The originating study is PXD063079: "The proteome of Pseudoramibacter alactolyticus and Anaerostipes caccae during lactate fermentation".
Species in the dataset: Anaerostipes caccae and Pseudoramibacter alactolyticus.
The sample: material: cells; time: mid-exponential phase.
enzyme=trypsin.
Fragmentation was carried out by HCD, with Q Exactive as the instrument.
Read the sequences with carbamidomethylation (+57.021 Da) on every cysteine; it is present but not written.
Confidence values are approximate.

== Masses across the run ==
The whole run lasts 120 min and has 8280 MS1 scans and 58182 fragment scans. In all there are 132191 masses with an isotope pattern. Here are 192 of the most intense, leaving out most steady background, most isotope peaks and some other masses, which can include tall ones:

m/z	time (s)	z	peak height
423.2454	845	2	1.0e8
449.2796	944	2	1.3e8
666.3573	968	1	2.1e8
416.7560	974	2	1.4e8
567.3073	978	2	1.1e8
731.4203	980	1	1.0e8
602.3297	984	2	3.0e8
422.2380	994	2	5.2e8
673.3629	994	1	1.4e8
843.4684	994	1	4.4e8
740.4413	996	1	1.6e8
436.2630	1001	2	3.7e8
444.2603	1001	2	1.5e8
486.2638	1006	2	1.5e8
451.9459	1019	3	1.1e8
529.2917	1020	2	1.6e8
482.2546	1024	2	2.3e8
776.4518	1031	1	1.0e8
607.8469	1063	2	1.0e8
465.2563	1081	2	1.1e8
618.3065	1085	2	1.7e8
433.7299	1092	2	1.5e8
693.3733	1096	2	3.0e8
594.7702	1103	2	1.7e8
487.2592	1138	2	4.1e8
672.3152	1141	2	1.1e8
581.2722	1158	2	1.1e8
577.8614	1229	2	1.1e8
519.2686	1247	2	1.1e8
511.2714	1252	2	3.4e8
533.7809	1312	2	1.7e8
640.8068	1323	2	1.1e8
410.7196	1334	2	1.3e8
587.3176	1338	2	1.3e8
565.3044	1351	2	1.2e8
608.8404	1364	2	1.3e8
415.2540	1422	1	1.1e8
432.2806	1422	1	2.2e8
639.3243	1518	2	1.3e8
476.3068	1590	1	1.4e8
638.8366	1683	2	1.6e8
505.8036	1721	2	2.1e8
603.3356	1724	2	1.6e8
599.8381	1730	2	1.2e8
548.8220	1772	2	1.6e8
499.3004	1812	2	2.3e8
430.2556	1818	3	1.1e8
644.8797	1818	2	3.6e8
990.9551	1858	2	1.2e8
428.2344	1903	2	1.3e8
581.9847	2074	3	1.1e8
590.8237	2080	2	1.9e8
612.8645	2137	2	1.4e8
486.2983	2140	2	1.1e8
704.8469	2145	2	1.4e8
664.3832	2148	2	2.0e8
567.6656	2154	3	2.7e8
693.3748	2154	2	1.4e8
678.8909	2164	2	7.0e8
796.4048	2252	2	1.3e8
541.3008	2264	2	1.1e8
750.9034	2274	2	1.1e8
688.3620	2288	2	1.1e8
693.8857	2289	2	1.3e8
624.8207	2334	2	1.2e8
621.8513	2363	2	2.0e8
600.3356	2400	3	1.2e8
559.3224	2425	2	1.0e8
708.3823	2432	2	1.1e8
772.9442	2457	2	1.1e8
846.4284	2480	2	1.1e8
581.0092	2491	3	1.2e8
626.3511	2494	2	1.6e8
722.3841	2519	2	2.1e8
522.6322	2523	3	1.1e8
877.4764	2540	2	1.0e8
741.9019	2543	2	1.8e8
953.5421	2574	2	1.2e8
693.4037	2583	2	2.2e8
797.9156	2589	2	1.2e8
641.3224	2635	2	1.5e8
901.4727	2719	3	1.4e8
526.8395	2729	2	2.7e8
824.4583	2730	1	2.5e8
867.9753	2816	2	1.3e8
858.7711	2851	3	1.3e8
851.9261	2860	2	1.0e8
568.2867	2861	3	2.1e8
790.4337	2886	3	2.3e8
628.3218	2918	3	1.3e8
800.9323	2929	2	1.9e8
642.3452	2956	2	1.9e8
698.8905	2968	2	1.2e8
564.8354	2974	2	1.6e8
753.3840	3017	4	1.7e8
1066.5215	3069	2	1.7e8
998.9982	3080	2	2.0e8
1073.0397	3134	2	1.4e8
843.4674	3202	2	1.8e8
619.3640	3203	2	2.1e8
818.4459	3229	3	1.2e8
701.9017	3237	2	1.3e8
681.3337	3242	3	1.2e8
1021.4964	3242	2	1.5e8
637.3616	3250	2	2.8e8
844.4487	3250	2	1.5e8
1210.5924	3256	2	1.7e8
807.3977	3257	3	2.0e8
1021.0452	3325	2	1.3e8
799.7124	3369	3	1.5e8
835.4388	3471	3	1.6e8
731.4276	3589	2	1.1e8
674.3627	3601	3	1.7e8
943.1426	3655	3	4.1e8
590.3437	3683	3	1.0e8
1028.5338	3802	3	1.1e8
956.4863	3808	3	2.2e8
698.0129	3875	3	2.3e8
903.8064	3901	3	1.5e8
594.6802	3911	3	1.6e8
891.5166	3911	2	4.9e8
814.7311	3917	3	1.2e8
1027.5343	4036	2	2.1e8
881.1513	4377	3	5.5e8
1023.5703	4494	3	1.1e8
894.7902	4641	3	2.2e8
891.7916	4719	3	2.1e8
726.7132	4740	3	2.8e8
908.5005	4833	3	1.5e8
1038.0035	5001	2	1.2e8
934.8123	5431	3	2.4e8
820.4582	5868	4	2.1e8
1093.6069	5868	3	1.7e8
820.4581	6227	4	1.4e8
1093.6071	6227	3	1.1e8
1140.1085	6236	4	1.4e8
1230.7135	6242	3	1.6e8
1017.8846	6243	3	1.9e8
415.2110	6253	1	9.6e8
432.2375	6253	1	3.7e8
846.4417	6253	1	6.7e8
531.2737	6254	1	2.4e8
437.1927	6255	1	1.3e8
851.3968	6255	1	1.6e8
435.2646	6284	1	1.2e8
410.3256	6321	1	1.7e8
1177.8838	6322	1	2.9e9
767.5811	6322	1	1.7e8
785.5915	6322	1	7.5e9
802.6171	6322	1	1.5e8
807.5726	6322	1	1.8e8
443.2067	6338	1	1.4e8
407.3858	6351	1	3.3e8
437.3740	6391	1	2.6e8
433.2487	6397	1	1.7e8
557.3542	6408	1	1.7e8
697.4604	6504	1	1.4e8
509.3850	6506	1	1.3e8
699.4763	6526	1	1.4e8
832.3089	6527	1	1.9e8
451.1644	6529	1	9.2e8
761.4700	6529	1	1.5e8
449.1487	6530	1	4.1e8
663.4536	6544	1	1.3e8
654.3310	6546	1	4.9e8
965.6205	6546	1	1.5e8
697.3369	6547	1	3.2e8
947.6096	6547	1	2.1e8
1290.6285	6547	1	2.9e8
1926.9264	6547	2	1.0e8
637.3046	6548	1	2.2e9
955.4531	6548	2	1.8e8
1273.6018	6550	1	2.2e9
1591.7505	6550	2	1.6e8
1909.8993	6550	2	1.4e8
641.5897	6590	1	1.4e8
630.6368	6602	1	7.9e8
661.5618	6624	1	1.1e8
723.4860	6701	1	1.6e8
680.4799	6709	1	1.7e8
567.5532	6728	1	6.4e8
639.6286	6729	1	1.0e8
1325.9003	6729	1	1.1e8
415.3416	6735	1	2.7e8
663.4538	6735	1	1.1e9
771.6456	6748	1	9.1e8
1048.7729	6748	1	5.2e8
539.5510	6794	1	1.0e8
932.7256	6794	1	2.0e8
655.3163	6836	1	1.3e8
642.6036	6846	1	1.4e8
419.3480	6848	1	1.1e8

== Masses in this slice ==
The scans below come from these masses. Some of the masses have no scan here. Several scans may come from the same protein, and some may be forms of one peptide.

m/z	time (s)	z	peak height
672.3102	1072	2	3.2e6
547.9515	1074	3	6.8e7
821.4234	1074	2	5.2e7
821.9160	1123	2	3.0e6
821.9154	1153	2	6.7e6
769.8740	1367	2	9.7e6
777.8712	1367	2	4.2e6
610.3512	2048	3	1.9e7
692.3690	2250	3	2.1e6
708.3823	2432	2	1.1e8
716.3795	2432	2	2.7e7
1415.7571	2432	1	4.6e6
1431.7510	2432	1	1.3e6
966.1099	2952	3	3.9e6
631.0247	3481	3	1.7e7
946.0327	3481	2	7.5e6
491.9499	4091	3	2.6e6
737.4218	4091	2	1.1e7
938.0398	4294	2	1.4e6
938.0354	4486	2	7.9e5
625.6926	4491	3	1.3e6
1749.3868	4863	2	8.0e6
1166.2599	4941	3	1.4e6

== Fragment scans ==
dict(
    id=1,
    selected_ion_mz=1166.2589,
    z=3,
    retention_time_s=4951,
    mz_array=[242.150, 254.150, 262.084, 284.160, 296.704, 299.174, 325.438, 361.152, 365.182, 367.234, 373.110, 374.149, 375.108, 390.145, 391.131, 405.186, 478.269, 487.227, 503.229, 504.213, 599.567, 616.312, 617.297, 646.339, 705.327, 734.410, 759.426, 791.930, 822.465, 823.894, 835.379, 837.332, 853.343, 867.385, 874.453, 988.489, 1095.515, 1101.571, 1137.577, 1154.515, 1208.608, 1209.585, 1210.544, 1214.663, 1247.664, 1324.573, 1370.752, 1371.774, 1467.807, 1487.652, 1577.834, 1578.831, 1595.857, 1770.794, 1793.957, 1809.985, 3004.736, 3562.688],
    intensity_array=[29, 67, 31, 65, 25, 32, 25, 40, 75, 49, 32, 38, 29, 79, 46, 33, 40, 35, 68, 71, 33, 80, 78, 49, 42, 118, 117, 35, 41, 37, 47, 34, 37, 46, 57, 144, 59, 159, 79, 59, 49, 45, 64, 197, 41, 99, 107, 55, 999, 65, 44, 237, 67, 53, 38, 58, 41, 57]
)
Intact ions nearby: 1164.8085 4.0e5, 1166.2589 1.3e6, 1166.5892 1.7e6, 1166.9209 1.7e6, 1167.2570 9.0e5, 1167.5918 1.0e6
Best hit: M[Oxidation]NQ[Deamidated]IISYDLDNYTVTIQPGVLLNDLAEDALK
Assignment confidence: tentative
Lower-ranked matches: M[Oxidation]N[Deamidated]QIISYDLDNYTVTIQPGVLLNDLAEDALK (speculative)
Source protein: Putative glycolate oxidase, subunit GlcD (HMP0721_1530, E6MHP5)
Labelled peaks under the best match: 242.150: int. IQ | 254.150: int. PGV | 262.084: b2 | 367.234: int. PGVL | 391.131: b3 | 504.213: b4 | 617.297: b5 | 646.339: y6 | 734.410: y14 2+ | 759.426: y7 | 867.385: b7 | 874.453: y8 | 988.489: y9 | 1095.515: b9 | 1101.571: y10 | 1210.544: b10 | 1214.663: y11 | 1324.573: b11 | 1370.752: y13 | 1467.807: y14 | 1487.652: b12 | 1577.834: y15-H2O | 1578.831: y15-NH3 | 1595.857: y15 | 1770.794: b15-H2O | 1809.985: y17

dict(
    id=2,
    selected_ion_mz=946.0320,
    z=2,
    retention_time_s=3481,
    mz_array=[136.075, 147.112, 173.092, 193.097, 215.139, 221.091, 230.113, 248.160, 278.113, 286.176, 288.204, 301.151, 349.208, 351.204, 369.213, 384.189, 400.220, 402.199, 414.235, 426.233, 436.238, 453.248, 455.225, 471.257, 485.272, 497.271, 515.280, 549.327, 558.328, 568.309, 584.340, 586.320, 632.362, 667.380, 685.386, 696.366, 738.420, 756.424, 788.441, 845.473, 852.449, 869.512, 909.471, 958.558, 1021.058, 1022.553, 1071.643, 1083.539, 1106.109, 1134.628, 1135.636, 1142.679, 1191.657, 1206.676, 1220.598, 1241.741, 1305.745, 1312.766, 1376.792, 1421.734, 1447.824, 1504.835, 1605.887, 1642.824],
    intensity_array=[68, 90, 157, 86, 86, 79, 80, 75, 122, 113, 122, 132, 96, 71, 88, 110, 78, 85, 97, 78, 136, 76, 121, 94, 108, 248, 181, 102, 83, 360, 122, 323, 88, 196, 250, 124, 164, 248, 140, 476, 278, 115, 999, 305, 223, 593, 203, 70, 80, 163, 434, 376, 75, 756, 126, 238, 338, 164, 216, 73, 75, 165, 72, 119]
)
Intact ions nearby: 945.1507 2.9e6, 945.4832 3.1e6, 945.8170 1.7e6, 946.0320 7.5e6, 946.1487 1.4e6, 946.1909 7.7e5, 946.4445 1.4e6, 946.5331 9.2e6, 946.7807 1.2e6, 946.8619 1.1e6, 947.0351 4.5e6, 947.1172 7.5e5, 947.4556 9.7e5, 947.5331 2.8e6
Best hit: TALTGAAVAILGGVM[Oxidation]LSTTK
Assignment confidence: firm
Source protein: Putative glycolate oxidase, subunit GlcD (HMP0721_1530, E6MHP5)
Labelled peaks: 147.112: y1 | 173.092: b2 | 215.139: int. LT | 230.113: int. TGA | 248.160: y2 | 286.176: b3 | 301.151: int. TGAA | 349.208: y3 | 369.213: b4-H2O | 426.233: b5-H2O | 436.238: y4 | 497.271: b6-H2O | 515.280: b6 | 549.327: y5 | 558.328: a7 | 568.309: b7-H2O | 586.320: b7 | 632.362: y6-CH4SO | 667.380: b8-H2O | 685.386: b8 | 696.366: y6 | 738.420: b9-H2O | 756.424: b9 | 845.473: y9-CH4SO | 852.449: y8 | 869.512: b10 | 909.471: y9 | 958.558: y10-CH4SO | 1022.553: y10 | 1071.643: y11-CH4SO | 1135.636: y11 | 1142.679: y12-CH4SO | 1206.676: y12 | 1241.741: y13-CH4SO | 1305.745: y13 | 1376.792: y14 | 1447.824: y15 | 1504.835: y16 | 1605.887: y17

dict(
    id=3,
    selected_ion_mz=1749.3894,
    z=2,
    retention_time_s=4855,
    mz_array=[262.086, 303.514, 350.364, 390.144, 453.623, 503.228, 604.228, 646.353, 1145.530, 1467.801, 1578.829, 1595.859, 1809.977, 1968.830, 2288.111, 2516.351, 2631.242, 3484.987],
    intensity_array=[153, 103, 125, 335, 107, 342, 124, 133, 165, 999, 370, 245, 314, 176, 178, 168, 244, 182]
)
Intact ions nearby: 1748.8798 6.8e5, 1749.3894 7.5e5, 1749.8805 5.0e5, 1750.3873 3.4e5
Best hit: M[Oxidation]NQIISYDLDNYTVTIQPGVLLNDLAEDALK at M+2
Assignment confidence: tentative
Source protein: Putative glycolate oxidase, subunit GlcD (HMP0721_1530, E6MHP5), if the peptide is right
Labelled peaks: 262.086: b2 | 390.144: b3 | 503.228: b4 | 1467.801: y14 | 1578.829: y15-NH3 | 1595.859: y15 | 1809.977: y17

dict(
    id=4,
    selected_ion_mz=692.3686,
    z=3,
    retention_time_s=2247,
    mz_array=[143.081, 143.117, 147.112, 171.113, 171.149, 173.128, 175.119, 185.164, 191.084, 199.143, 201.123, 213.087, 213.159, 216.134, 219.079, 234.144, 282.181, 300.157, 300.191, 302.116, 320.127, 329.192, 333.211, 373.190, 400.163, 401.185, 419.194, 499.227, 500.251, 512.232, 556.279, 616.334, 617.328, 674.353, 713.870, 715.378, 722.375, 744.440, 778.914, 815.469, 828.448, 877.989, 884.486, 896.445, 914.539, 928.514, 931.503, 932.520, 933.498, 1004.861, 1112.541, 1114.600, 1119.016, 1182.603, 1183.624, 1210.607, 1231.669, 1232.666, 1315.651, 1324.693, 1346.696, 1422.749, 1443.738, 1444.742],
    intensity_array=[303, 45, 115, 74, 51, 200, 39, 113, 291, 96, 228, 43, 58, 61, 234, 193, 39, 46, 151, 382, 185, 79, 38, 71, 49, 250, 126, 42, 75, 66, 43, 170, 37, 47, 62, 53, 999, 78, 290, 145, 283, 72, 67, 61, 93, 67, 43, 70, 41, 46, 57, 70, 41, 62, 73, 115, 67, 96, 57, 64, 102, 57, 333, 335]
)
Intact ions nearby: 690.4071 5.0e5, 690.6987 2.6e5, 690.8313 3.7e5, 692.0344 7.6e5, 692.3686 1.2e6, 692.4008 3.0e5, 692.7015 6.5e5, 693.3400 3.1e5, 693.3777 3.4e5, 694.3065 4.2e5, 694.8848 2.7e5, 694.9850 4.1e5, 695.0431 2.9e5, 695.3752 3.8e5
Best hit: SMTVVLPDGEIVREGASVSK at M+1
Assignment confidence: firm
Source protein: Putative glycolate oxidase, subunit GlcD (HMP0721_1530, E6MHP5)
Labelled peaks: 147.112: y1 | 171.149: int. VV-CO | 173.128: int. TV-CO | 185.164: int. VL-CO | 191.084: a2 | 199.143: int. VV | 201.123: int. TV | 213.087: int. PD | 213.159: int. VL | 216.134: y2-H2O | 219.079: b2 | 234.144: y2 | 282.181: int. TVV-H2O | 300.157: int. GEI | 300.191: int. TVV | 302.116: b3-H2O | 320.127: b3 | 333.211: y3 | 401.185: b4-H2O | 419.194: b4 | 500.251: b5-H2O | 512.232: int. PDGEI | 616.334: y12 2+ | 713.870: y14-NH3 2+ | 722.375: y14 2+ | 778.914: y15 2+ | 828.448: y16 2+ | 877.989: y17 2+ | 928.514: y18 2+ | 932.520: y9 | 1231.669: y12 | 1232.666: y12 M+1 | 1346.696: y13 | 1443.738: y14 | 1444.742: y14 M+1

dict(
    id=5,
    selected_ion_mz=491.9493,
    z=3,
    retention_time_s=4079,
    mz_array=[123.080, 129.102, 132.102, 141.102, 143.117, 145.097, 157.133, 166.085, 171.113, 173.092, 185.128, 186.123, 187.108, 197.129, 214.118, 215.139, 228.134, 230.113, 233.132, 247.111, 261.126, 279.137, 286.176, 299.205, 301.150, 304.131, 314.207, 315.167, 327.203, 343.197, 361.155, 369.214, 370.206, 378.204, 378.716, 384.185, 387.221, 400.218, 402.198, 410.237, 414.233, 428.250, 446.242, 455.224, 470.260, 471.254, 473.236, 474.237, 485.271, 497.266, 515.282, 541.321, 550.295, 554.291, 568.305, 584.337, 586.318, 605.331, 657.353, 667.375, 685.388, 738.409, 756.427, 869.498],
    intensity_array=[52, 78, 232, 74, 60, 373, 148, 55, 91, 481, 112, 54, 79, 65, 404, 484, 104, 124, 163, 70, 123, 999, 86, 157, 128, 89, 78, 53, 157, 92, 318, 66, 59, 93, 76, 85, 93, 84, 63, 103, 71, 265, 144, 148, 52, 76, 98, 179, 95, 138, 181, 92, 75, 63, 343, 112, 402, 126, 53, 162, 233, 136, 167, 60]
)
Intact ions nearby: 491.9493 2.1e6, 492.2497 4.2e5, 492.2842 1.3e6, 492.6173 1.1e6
Against scan 2, this peptide measures about 417.22 Da lighter. The peaks in common include scan 2's b2, b3, b6, b7, b8, b9 and b10. Shifted by that mass: that scan's y5 to 132.102 (y1 here), y6 to 279.137 (y2 here), y10 to 605.331 (y6 here).
Best hit: TALTGAAVAILGGVM[Oxidation]L
Assignment confidence: firm
Source protein: Putative glycolate oxidase, subunit GlcD (HMP0721_1530, E6MHP5)
Labelled peaks: 132.102: y1 | 143.117: int. AV-CO | 145.097: a2 | 157.133: int. AL-CO | 171.113: int. AV | 173.092: b2 | 185.128: int. AL | 214.118: int. GGV | 215.139: y2-CH4SO | 228.134: int. LGG | 230.113: int. TGA | 247.111: int. VM[Oxidation] | 261.126: y2-H2O | 279.137: y2 | 286.176: b3 | 301.150: int. TGAA | 304.131: int. GVM[Oxidation] | 314.207: y3-CH4SO | 327.203: int. LGGV | 343.197: int. ALTG | 361.155: int. GGVM[Oxidation] | 369.214: b4-H2O | 378.204: y3 | 387.221: b4 | 428.250: y5-CH4SO | 497.266: b6-H2O | 515.282: b6 | 568.305: b7-H2O | 586.318: b7 | 605.331: y6 | 667.375: b8-H2O | 685.388: b8 | 738.409: b9-H2O | 756.427: b9 | 869.498: b10

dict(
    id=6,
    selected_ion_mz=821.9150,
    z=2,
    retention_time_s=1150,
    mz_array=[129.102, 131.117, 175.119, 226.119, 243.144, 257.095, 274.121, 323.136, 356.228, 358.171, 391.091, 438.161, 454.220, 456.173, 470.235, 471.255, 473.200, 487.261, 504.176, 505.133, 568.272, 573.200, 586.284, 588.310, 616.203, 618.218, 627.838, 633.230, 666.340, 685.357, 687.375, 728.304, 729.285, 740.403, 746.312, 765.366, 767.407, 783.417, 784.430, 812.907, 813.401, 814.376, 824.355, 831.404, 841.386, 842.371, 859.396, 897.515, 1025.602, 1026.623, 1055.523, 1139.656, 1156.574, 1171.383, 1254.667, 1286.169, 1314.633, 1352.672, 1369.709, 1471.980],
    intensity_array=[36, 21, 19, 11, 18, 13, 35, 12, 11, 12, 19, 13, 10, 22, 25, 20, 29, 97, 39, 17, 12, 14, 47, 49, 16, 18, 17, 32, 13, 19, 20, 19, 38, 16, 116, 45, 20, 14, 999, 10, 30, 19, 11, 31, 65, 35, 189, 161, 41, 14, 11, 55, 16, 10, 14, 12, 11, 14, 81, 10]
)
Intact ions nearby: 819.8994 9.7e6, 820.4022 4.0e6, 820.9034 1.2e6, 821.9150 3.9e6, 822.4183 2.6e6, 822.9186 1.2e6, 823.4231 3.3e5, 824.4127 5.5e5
Best hit: ICN[Deamidated]DNKIPVTPSGAR
Assignment confidence: firm
Source protein: Putative glycolate oxidase, subunit GlcD (HMP0721_1530, E6MHP5)
Labelled peaks: 175.119: y1 | 243.144: int. NK | 274.121: b2 | 356.228: int. NKI | 358.171: int. DNK | 391.091: int. CN[Deamidated]D | 470.235: y5-NH3 | 471.255: int. DNKI | 473.200: int. N[Deamidated]DNK | 487.261: y5 | 504.176: b4 | 505.133: int. CN[Deamidated]DN | 588.310: y6 | 618.218: b5 | 627.838: y12 2+ | 685.357: y13 2+ | 687.375: y7 | 728.304: b6-H2O | 729.285: b6-NH3 | 746.312: b6 | 765.366: y14 2+ | 767.407: y8-NH3 | 784.430: y8 | 812.907: prec-H2O 2+ | 813.401: prec-NH3 2+ | 831.404: a7 | 841.386: b7-H2O | 842.371: b7-NH3 | 859.396: b7 | 897.515: y9 | 1025.602: y10 | 1055.523: b9 | 1139.656: y11 | 1156.574: b10 | 1254.667: y12 | 1352.672: y13-NH3 | 1369.709: y13

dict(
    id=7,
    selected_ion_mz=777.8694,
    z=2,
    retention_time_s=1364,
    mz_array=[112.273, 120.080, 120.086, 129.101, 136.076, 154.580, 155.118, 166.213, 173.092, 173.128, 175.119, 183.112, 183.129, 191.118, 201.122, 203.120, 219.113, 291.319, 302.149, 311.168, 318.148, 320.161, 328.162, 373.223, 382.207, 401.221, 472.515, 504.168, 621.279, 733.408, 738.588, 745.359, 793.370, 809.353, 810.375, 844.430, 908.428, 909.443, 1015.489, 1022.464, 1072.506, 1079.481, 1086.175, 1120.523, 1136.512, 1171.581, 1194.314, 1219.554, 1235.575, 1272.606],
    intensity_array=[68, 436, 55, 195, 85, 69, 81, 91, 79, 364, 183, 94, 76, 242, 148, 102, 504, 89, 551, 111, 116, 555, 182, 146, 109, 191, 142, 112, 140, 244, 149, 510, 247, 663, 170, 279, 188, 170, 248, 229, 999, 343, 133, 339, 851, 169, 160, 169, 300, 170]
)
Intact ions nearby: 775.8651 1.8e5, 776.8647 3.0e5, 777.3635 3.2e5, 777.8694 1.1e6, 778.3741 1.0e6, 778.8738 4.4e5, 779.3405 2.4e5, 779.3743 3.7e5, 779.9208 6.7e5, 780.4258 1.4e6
Best hit: FATVGGNVSTNAGGM[Oxidation]R
Assignment confidence: firm
Source protein: Putative glycolate oxidase, subunit GlcD (HMP0721_1530, E6MHP5)
Labelled peaks: 120.080: immonium F | 173.092: int. AT | 173.128: int. TV-CO | 175.119: y1 | 183.112: int. TV-H2O | 191.118: a2 | 201.122: int. TV | 219.113: b2 | 302.149: b3-H2O | 320.161: b3 | 328.162: int. VGGN | 401.221: b4-H2O | 621.279: y6 | 745.359: y8-CH4SO | 809.353: y8 | 844.430: y9-CH4SO | 908.428: y9 | 1015.489: y11-CH4SO | 1022.464: y10 | 1072.506: y12-CH4SO | 1079.481: y11 | 1136.512: y12 | 1171.581: y13-CH4SO | 1235.575: y13

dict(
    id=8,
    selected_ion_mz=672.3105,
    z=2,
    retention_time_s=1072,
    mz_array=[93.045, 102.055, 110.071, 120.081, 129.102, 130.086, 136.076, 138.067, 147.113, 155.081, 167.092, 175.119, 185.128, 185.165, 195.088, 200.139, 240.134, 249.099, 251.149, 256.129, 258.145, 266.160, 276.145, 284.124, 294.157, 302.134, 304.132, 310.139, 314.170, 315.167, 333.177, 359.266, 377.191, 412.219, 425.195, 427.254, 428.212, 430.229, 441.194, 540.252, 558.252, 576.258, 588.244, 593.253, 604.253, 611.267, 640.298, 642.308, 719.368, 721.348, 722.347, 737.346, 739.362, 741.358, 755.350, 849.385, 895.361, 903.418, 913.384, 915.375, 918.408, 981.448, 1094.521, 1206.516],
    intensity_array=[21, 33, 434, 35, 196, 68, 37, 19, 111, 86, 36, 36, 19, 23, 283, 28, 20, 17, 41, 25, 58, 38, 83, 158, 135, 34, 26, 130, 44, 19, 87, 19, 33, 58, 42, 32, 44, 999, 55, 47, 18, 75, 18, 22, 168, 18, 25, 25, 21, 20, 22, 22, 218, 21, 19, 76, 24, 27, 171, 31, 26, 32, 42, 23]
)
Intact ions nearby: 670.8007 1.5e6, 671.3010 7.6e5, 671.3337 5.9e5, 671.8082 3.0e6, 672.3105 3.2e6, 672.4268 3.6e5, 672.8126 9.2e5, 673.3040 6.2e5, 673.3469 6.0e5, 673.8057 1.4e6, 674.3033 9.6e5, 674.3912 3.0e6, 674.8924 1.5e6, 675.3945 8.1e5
Best hit: HGVM[Oxidation]YPPDPGEK at M+1
Assignment confidence: firm
Source protein: Putative glycolate oxidase, subunit GlcD (HMP0721_1530, E6MHP5)
Labelled peaks: 102.055: immonium E | 110.071: immonium H | 129.102: y1-H2O | 130.086: y1-NH3 | 136.076: immonium Y | 147.113: y1 | 155.081: int. PG | 167.092: a2 | 195.088: b2 | 258.145: y2-H2O | 266.160: a3 | 276.145: b3-H2O | 284.124: int. PGE | 294.157: b3 | 304.132: int. GVM[Oxidation] | 310.139: int. PPD | 315.167: y3-H2O | 333.177: y3 | 377.191: b4-CH4SO | 412.219: y4-H2O | 430.229: y4 | 441.194: b4 | 540.252: b5-CH4SO | 576.258: a5 | 593.253: int. PPDPGE | 604.253: b5 | 642.308: y6 | 721.348: y7-H2O | 722.347: y7-H2O M+1 | 739.362: y7 | 849.385: b8-CH4SO | 913.384: b8

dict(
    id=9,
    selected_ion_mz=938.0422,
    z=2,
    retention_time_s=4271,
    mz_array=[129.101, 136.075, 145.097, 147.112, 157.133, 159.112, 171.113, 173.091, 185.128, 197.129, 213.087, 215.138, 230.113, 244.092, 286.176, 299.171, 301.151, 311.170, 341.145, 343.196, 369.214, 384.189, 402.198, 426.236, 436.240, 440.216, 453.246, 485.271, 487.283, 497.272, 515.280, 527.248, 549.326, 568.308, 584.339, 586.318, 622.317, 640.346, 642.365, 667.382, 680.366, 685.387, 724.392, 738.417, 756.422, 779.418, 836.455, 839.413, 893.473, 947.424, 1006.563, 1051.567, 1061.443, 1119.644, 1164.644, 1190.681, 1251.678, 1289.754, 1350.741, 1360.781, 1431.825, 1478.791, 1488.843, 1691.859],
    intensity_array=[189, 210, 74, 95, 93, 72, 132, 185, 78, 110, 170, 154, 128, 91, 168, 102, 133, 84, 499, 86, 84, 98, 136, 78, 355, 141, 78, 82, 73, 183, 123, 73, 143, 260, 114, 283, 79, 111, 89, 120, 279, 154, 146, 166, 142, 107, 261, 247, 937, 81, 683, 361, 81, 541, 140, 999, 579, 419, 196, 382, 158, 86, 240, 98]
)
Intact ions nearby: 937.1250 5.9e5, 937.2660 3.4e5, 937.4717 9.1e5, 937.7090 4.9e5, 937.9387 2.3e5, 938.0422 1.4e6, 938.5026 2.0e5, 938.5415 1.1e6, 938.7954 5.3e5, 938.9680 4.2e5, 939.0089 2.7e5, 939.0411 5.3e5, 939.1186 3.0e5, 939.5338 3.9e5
Against scan 2, the neutral mass is about 15.98 Da lighter. Shared peaks include that scan's b3, b6, b7, b8, b9, y1, y4 and y5. Shifted by that mass: scan 2's y8 to 836.455, y9 to 893.473, y10 to 1006.563, y11 to 1119.644, y12 to 1190.681.
Best hit: TALTGAAVAILGGVMLSTTK
Assignment confidence: good
Source protein: Putative glycolate oxidase, subunit GlcD (HMP0721_1530, E6MHP5)
Labelled peaks: 129.101: y1-H2O | 145.097: a2 | 147.112: y1 | 157.133: int. AL-CO | 171.113: int. AV | 173.091: b2 | 185.128: int. AL | 197.129: int. LT-H2O | 215.138: int. LT | 230.113: int. TGA | 286.176: b3 | 299.171: int. GAAV | 301.151: int. TGAA | 343.196: int. ALTG | 369.214: b4-H2O | 426.236: b5-H2O | 436.240: y4 | 487.283: a6 | 497.272: b6-H2O | 515.280: b6 | 549.326: y5 | 568.308: b7-H2O | 586.318: b7 | 667.382: b8-H2O | 680.366: y6 | 685.387: b8 | 738.417: b9-H2O | 756.422: b9 | 836.455: y8 | 893.473: y9 | 1006.563: y10 | 1119.644: y11 | 1190.681: y12 | 1289.754: y13 | 1360.781: y14 | 1431.825: y15 | 1488.843: y16

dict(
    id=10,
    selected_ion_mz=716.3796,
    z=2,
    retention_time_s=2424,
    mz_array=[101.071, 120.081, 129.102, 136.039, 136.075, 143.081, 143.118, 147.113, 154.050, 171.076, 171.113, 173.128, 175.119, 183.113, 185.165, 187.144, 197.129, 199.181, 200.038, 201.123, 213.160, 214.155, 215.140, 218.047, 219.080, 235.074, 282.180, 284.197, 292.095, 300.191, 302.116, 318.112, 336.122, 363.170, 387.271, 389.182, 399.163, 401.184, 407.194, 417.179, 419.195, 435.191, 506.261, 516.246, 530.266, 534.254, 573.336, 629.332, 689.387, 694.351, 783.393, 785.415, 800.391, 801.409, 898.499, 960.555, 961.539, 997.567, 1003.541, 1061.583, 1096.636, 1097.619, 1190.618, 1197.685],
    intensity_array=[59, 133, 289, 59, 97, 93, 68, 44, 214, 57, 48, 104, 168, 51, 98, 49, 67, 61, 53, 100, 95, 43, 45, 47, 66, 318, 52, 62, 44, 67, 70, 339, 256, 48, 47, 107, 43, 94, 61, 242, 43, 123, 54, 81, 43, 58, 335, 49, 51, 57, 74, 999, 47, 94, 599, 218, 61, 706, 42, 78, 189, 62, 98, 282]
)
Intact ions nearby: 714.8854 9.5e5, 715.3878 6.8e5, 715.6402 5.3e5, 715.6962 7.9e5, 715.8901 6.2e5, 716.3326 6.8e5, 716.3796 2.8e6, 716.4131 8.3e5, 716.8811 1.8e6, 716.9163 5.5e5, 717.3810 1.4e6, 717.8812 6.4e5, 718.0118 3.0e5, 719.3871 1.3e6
Best hit: SM[Oxidation]TVVLPDGEIVR
Assignment confidence: firm
Source protein: Putative glycolate oxidase, subunit GlcD (HMP0721_1530, E6MHP5)
Labelled peaks: 171.076: b2-CH4SO | 173.128: int. TV-CO | 175.119: y1 | 183.113: int. TV-H2O | 185.165: int. VL-CO | 201.123: int. TV | 213.160: int. VL | 235.074: b2 | 282.180: int. TVV-H2O | 300.191: int. TVV | 318.112: b3-H2O | 336.122: b3 | 387.271: y3 | 407.194: a4 | 417.179: b4-H2O | 435.191: b4 | 506.261: a5 | 516.246: b5-H2O | 534.254: b5 | 573.336: y5 | 629.332: b6-H2O | 785.415: y7 | 898.499: y8 | 997.567: y9 | 1096.636: y10 | 1197.685: y11

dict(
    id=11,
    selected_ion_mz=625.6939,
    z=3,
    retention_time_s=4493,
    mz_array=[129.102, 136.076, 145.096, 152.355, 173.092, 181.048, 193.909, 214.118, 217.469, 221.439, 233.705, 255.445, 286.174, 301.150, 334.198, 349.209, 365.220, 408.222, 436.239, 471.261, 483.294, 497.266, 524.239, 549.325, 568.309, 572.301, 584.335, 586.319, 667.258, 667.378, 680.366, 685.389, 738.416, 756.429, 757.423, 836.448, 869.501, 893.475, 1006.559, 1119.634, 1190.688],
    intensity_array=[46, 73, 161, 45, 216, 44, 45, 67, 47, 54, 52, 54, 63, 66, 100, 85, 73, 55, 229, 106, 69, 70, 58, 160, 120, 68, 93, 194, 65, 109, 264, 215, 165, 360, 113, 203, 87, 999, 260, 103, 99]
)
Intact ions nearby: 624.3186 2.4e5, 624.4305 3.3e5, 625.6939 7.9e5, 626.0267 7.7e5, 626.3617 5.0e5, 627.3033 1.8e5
Same neutral mass as scan 9, in a different charge state, but 4 min later. Recurring here: that scan's y4, y5, y6, y8, y9, y10, y11 and y12.
Best hit: TALTGAAVAILGGVMLSTTK
Assignment confidence: firm
Source protein: Putative glycolate oxidase, subunit GlcD (HMP0721_1530, E6MHP5)
Labelled peaks: 129.102: y1-H2O | 145.096: a2 | 173.092: b2 | 214.118: int. GGV | 286.174: b3 | 301.150: int. TGAA | 349.209: y3 | 436.239: y4 | 497.266: b6-H2O | 549.325: y5 | 568.309: b7-H2O | 586.319: b7 | 667.378: b8-H2O | 680.366: y6 | 685.389: b8 | 738.416: b9-H2O | 756.429: b9 | 836.448: y8 | 869.501: b10 | 893.475: y9 | 1006.559: y10 | 1119.634: y11 | 1190.688: y12

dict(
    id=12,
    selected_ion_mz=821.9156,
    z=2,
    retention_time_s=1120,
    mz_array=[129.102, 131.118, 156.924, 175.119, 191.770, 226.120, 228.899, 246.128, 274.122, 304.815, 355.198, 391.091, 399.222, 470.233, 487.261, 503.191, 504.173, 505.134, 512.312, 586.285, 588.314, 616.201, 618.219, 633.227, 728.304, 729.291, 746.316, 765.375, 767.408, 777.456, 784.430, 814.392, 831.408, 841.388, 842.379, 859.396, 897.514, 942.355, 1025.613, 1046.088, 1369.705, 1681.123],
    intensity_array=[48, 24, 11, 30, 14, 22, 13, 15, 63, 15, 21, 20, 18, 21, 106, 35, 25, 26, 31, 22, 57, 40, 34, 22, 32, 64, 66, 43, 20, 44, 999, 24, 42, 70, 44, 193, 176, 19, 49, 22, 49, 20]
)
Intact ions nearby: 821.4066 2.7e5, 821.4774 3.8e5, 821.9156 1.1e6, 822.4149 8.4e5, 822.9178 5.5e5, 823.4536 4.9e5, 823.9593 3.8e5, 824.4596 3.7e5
Same precursor as scan 6. A modification may sit on another residue here, which would move the fragments between the two sites. Recurring here: that scan's y1, y5, y6, y8, y9, y10, y13 and y14 2+.
Best hit: ICNDN[Deamidated]KIPVTPSGAR
Assignment confidence: tentative
Lower-ranked matches: ICN[Deamidated]DNKIPVTPSGAR (tentative)
Source protein: Putative glycolate oxidase, subunit GlcD (HMP0721_1530, E6MHP5)
Labelled peaks under the best match: 175.119: y1 | 246.128: a2 | 274.122: b2 | 470.233: y5-NH3 | 487.261: y5 | 503.191: b4 | 505.134: int. CNDN[Deamidated] | 588.314: y6 | 618.219: b5 | 728.304: b6-H2O | 729.291: b6-NH3 | 746.316: b6 | 765.375: y14 2+ | 767.408: y8-NH3 | 784.430: y8 | 831.408: a7 | 841.388: b7-H2O | 859.396: b7 | 897.514: y9 | 1025.613: y10 | 1369.705: y13

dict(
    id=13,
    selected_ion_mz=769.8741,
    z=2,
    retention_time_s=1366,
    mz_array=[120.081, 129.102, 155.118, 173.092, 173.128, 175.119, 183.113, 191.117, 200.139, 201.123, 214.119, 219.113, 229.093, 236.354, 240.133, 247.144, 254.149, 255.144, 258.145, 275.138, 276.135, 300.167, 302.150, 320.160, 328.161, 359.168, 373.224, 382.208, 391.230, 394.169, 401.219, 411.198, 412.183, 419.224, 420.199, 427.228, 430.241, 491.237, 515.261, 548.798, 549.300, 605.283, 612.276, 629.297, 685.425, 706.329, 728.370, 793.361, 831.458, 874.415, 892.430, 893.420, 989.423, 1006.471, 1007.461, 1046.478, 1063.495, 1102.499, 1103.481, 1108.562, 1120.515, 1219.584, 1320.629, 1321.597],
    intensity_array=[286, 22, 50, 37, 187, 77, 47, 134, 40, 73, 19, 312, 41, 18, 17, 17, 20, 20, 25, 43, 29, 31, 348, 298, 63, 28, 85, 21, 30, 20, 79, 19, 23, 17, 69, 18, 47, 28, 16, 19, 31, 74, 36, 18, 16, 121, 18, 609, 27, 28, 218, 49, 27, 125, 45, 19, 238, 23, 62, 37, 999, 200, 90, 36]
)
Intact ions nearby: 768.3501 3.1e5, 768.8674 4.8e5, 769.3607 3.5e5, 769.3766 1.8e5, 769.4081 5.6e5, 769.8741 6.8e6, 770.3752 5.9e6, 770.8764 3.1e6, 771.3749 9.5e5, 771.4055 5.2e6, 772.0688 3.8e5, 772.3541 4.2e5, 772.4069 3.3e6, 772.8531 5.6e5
Relative to scan 7, the neutral mass is about 15.99 Da lighter. The peaks in common include that scan's b2, b3 and y1. Moved by the same mass: scan 7's y6 to 605.283, y8 to 793.361, y9 to 892.430, y10 to 1006.471, y11 to 1063.495.
Best hit: FATVGGNVSTNAGGMR
Assignment confidence: firm
Source protein: Putative glycolate oxidase, subunit GlcD (HMP0721_1530, E6MHP5)
Labelled peaks: 120.081: immonium F | 173.092: int. AT | 173.128: int. TV-CO | 175.119: y1 | 183.113: int. TV-H2O | 191.117: a2 | 201.123: int. TV | 214.119: int. NV | 219.113: b2 | 229.093: int. GGN | 240.133: int. TVG-H2O | 258.145: int. TVG | 302.150: b3-H2O | 320.160: b3 | 328.161: int. VGGN | 391.230: a4 | 401.219: b4-H2O | 419.224: b4 | 420.199: y4 | 491.237: y5 | 515.261: b6-H2O | 605.283: y6 | 629.297: b7-H2O | 706.329: y7 | 728.370: b8-H2O | 793.361: y8 | 874.415: y9-H2O | 892.430: y9 | 1006.471: y10 | 1063.495: y11 | 1103.481: y12-NH3 | 1120.515: y12 | 1219.584: y13 | 1320.629: y14

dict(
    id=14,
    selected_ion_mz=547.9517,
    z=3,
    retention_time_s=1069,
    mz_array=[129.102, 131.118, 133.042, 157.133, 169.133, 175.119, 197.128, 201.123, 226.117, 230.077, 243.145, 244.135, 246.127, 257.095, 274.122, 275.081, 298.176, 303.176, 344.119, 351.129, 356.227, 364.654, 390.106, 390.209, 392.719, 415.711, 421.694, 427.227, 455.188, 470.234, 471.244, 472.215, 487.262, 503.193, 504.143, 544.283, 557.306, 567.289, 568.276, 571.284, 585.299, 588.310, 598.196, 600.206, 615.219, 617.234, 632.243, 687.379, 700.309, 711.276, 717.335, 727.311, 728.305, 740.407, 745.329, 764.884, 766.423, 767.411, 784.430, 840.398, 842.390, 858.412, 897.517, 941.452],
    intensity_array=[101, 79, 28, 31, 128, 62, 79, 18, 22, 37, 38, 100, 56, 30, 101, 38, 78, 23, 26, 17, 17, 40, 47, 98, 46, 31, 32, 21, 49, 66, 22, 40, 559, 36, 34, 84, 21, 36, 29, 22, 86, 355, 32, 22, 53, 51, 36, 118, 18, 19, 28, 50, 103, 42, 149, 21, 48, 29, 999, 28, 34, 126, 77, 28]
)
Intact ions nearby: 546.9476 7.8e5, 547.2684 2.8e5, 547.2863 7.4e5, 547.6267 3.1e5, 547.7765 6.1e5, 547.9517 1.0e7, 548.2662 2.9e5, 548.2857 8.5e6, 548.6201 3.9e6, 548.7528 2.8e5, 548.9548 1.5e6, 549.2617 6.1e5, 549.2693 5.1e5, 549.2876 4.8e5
Against scan 6, the neutral mass is about 0.98 Da lighter. The peaks in common include that scan's b2, y1, y5, y6, y7, y8 and y9. Shifted by that mass, divided by the ion's charge: scan 6's b4 to 503.193, b5 to 617.234, b6 to 745.329, b7 to 858.412, y14 2+ to 764.884.
Best hit: ICNDNKIPVTPSGAR
Assignment confidence: firm
Source protein: Putative glycolate oxidase, subunit GlcD (HMP0721_1530, E6MHP5)
Labelled peaks: 133.042: immonium C(cam) | 169.133: int. PV-CO | 175.119: y1 | 197.128: int. PV | 201.123: int. VT | 230.077: int. ND | 243.145: int. NK | 244.135: y5 2+ | 246.127: a2 | 274.122: b2 | 275.081: int. CN | 298.176: int. PVT | 303.176: y3 | 344.119: int. NDN | 356.227: int. NKI | 364.654: b6-NH3 2+ | 390.106: int. CND | 390.209: y4 | 392.719: y8 2+ | 470.234: y5-NH3 | 472.215: int. NDNK | 487.262: y5 | 503.193: b4 | 571.284: y6-NH3 | 588.310: y6 | 600.206: b5-NH3 | 617.234: b5 | 687.379: y7 | 717.335: a6 | 728.305: b6-NH3 | 745.329: b6 | 764.884: y14 2+ | 766.423: y8-H2O | 767.411: y8-NH3 | 784.430: y8 | 840.398: b7-H2O | 858.412: b7 | 897.517: y9

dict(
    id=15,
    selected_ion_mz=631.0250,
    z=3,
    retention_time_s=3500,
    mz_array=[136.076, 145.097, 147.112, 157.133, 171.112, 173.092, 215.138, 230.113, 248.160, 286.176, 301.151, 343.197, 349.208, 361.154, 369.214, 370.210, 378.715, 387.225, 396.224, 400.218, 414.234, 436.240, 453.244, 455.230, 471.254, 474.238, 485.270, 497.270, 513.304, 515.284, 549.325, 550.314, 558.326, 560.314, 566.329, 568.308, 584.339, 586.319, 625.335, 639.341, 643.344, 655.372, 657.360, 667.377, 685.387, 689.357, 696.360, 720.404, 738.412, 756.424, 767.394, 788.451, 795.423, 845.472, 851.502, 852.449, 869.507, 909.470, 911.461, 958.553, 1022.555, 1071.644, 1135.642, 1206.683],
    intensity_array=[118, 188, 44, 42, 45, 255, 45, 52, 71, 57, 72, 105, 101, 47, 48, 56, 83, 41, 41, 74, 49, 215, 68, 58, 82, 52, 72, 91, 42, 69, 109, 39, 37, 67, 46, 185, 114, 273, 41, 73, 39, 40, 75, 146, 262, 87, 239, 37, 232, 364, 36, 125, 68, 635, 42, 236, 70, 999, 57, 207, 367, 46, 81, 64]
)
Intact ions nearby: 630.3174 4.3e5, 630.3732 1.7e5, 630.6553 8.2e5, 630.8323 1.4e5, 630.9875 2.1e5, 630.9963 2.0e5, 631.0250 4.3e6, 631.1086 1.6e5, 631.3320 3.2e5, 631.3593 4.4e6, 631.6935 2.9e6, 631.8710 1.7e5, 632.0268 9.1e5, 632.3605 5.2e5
Same neutral mass as scan 2, at another charge and at about the same time. Shared peaks include scan 2's y4, y5, y6, y8, y9, y10, y11 and y12.
Best hit: TALTGAAVAILGGVM[Oxidation]LSTTK
Assignment confidence: firm
Source protein: Putative glycolate oxidase, subunit GlcD (HMP0721_1530, E6MHP5)
Labelled peaks: 145.097: a2 | 147.112: y1 | 171.112: int. AV | 173.092: b2 | 215.138: int. LT | 230.113: int. TGA | 248.160: y2 | 286.176: b3 | 301.151: int. TGAA | 343.197: int. ALTG | 349.208: y3 | 361.154: int. GGVM[Oxidation] | 369.214: b4-H2O | 387.225: b4 | 436.240: y4 | 497.270: b6-H2O | 515.284: b6 | 549.325: y5 | 558.326: a7 | 568.308: b7-H2O | 586.319: b7 | 667.377: b8-H2O | 685.387: b8 | 696.360: y6 | 738.412: b9-H2O | 756.424: b9 | 788.451: y8-CH4SO | 795.423: y7 | 845.472: y9-CH4SO | 851.502: b10-H2O | 852.449: y8 | 869.507: b10 | 909.470: y9 | 958.553: y10-CH4SO | 1022.555: y10 | 1071.644: y11-CH4SO | 1135.642: y11 | 1206.683: y12

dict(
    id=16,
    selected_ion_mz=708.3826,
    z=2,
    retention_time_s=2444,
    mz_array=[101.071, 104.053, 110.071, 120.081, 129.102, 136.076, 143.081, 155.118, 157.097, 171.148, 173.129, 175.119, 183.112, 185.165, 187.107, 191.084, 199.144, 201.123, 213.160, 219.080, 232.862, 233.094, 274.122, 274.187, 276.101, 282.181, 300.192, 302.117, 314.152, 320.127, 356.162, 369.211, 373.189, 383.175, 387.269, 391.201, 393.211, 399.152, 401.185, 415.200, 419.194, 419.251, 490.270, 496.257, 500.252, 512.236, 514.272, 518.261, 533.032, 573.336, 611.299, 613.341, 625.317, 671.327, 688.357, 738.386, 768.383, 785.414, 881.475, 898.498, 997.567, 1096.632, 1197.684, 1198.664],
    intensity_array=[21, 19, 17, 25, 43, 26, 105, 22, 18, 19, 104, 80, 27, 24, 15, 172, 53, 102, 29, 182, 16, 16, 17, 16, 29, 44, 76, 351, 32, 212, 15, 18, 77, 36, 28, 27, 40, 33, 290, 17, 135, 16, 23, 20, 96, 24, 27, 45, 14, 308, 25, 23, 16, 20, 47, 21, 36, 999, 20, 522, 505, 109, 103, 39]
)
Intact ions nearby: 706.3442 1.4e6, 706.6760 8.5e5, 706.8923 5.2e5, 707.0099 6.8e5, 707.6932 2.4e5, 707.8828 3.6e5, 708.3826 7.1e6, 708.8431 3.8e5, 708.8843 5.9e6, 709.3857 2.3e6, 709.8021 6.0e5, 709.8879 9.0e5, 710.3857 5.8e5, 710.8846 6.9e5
Compared with scan 10, the neutral mass is about 15.99 Da lighter. Shared peaks include scan 10's y1, y3, y5, y7, y8, y9, y10 and y11. Moved by the same mass: that scan's b2 to 219.080, b3 to 320.127, b4 to 419.194, b5 to 518.261.
Best hit: SMTVVLPDGEIVR
Assignment confidence: firm
Source protein: Putative glycolate oxidase, subunit GlcD (HMP0721_1530, E6MHP5)
Labelled peaks: 104.053: immonium M | 171.148: int. VV-CO | 173.129: int. TV-CO | 175.119: y1 | 183.112: int. TV-H2O | 185.165: int. VL-CO | 191.084: a2 | 199.144: int. VV | 201.123: int. TV | 213.160: int. VL | 219.080: b2 | 233.094: int. MT | 274.187: y2 | 282.181: int. TVV-H2O | 300.192: int. TVV | 302.117: b3-H2O | 320.127: b3 | 387.269: y3 | 391.201: a4 | 393.211: y7 2+ | 399.152: int. PDGE | 401.185: b4-H2O | 419.194: b4 | 490.270: a5 | 500.252: b5-H2O | 512.236: int. PDGEI | 518.261: b5 | 573.336: y5 | 611.299: int. PDGEIV | 613.341: b6-H2O | 671.327: y6-NH3 | 688.357: y6 | 768.383: y7-NH3 | 785.414: y7 | 881.475: y8-NH3 | 898.498: y8 | 997.567: y9 | 1096.632: y10 | 1197.684: y11

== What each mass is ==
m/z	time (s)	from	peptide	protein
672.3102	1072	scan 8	HGVM[Oxidation]YPPDPGEK at M+1	Putative glycolate oxidase, subunit GlcD (E6MHP5)
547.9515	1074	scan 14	ICNDNKIPVTPSGAR	Putative glycolate oxidase, subunit GlcD (E6MHP5)
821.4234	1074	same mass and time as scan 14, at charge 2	ICNDNKIPVTPSGAR	Putative glycolate oxidase, subunit GlcD (E6MHP5)
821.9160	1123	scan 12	ICNDN[Deamidated]KIPVTPSGAR (site uncertain)	Putative glycolate oxidase, subunit GlcD (E6MHP5)
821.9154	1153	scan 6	ICN[Deamidated]DNKIPVTPSGAR	Putative glycolate oxidase, subunit GlcD (E6MHP5)
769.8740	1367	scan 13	FATVGGNVSTNAGGMR	Putative glycolate oxidase, subunit GlcD (E6MHP5)
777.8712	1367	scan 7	FATVGGNVSTNAGGM[Oxidation]R	Putative glycolate oxidase, subunit GlcD (E6MHP5)
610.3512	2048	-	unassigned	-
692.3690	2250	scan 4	SMTVVLPDGEIVREGASVSK at M+1	Putative glycolate oxidase, subunit GlcD (E6MHP5)
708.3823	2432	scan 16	SMTVVLPDGEIVR	Putative glycolate oxidase, subunit GlcD (E6MHP5)
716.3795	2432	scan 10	SM[Oxidation]TVVLPDGEIVR	Putative glycolate oxidase, subunit GlcD (E6MHP5)
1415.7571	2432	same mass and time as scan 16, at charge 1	SMTVVLPDGEIVR	Putative glycolate oxidase, subunit GlcD (E6MHP5)
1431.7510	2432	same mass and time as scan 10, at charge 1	SM[Oxidation]TVVLPDGEIVR	Putative glycolate oxidase, subunit GlcD (E6MHP5)
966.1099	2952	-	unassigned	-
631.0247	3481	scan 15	TALTGAAVAILGGVM[Oxidation]LSTTK	Putative glycolate oxidase, subunit GlcD (E6MHP5)
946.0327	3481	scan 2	TALTGAAVAILGGVM[Oxidation]LSTTK	Putative glycolate oxidase, subunit GlcD (E6MHP5)
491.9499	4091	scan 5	TALTGAAVAILGGVM[Oxidation]L	Putative glycolate oxidase, subunit GlcD (E6MHP5)
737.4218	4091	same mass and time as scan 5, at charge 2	TALTGAAVAILGGVM[Oxidation]L	Putative glycolate oxidase, subunit GlcD (E6MHP5)
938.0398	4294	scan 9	TALTGAAVAILGGVMLSTTK	Putative glycolate oxidase, subunit GlcD (E6MHP5)
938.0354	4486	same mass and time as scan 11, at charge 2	TALTGAAVAILGGVMLSTTK	Putative glycolate oxidase, subunit GlcD (E6MHP5)
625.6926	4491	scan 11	TALTGAAVAILGGVMLSTTK	Putative glycolate oxidase, subunit GlcD (E6MHP5)
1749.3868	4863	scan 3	M[Oxidation]NQIISYDLDNYTVTIQPGVLLNDLAEDALK at M+2 (uncertain)	Putative glycolate oxidase, subunit GlcD (E6MHP5), if the peptide is right
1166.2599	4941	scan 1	M[Oxidation]NQ[Deamidated]IISYDLDNYTVTIQPGVLLNDLAEDALK (site uncertain)	Putative glycolate oxidase, subunit GlcD (E6MHP5)

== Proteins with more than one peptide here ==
- Scans 1, 2, 4, 5, 6, 7, 8, 9, 10, 11, 12, 13, 14, 15 and 16: 8 peptides of Putative glycolate oxidase, subunit GlcD (HMP0721_1530, E6MHP5). These scans cover residues 66-159 and 172-191 of its 478 residues. Scan 3 may belong here too.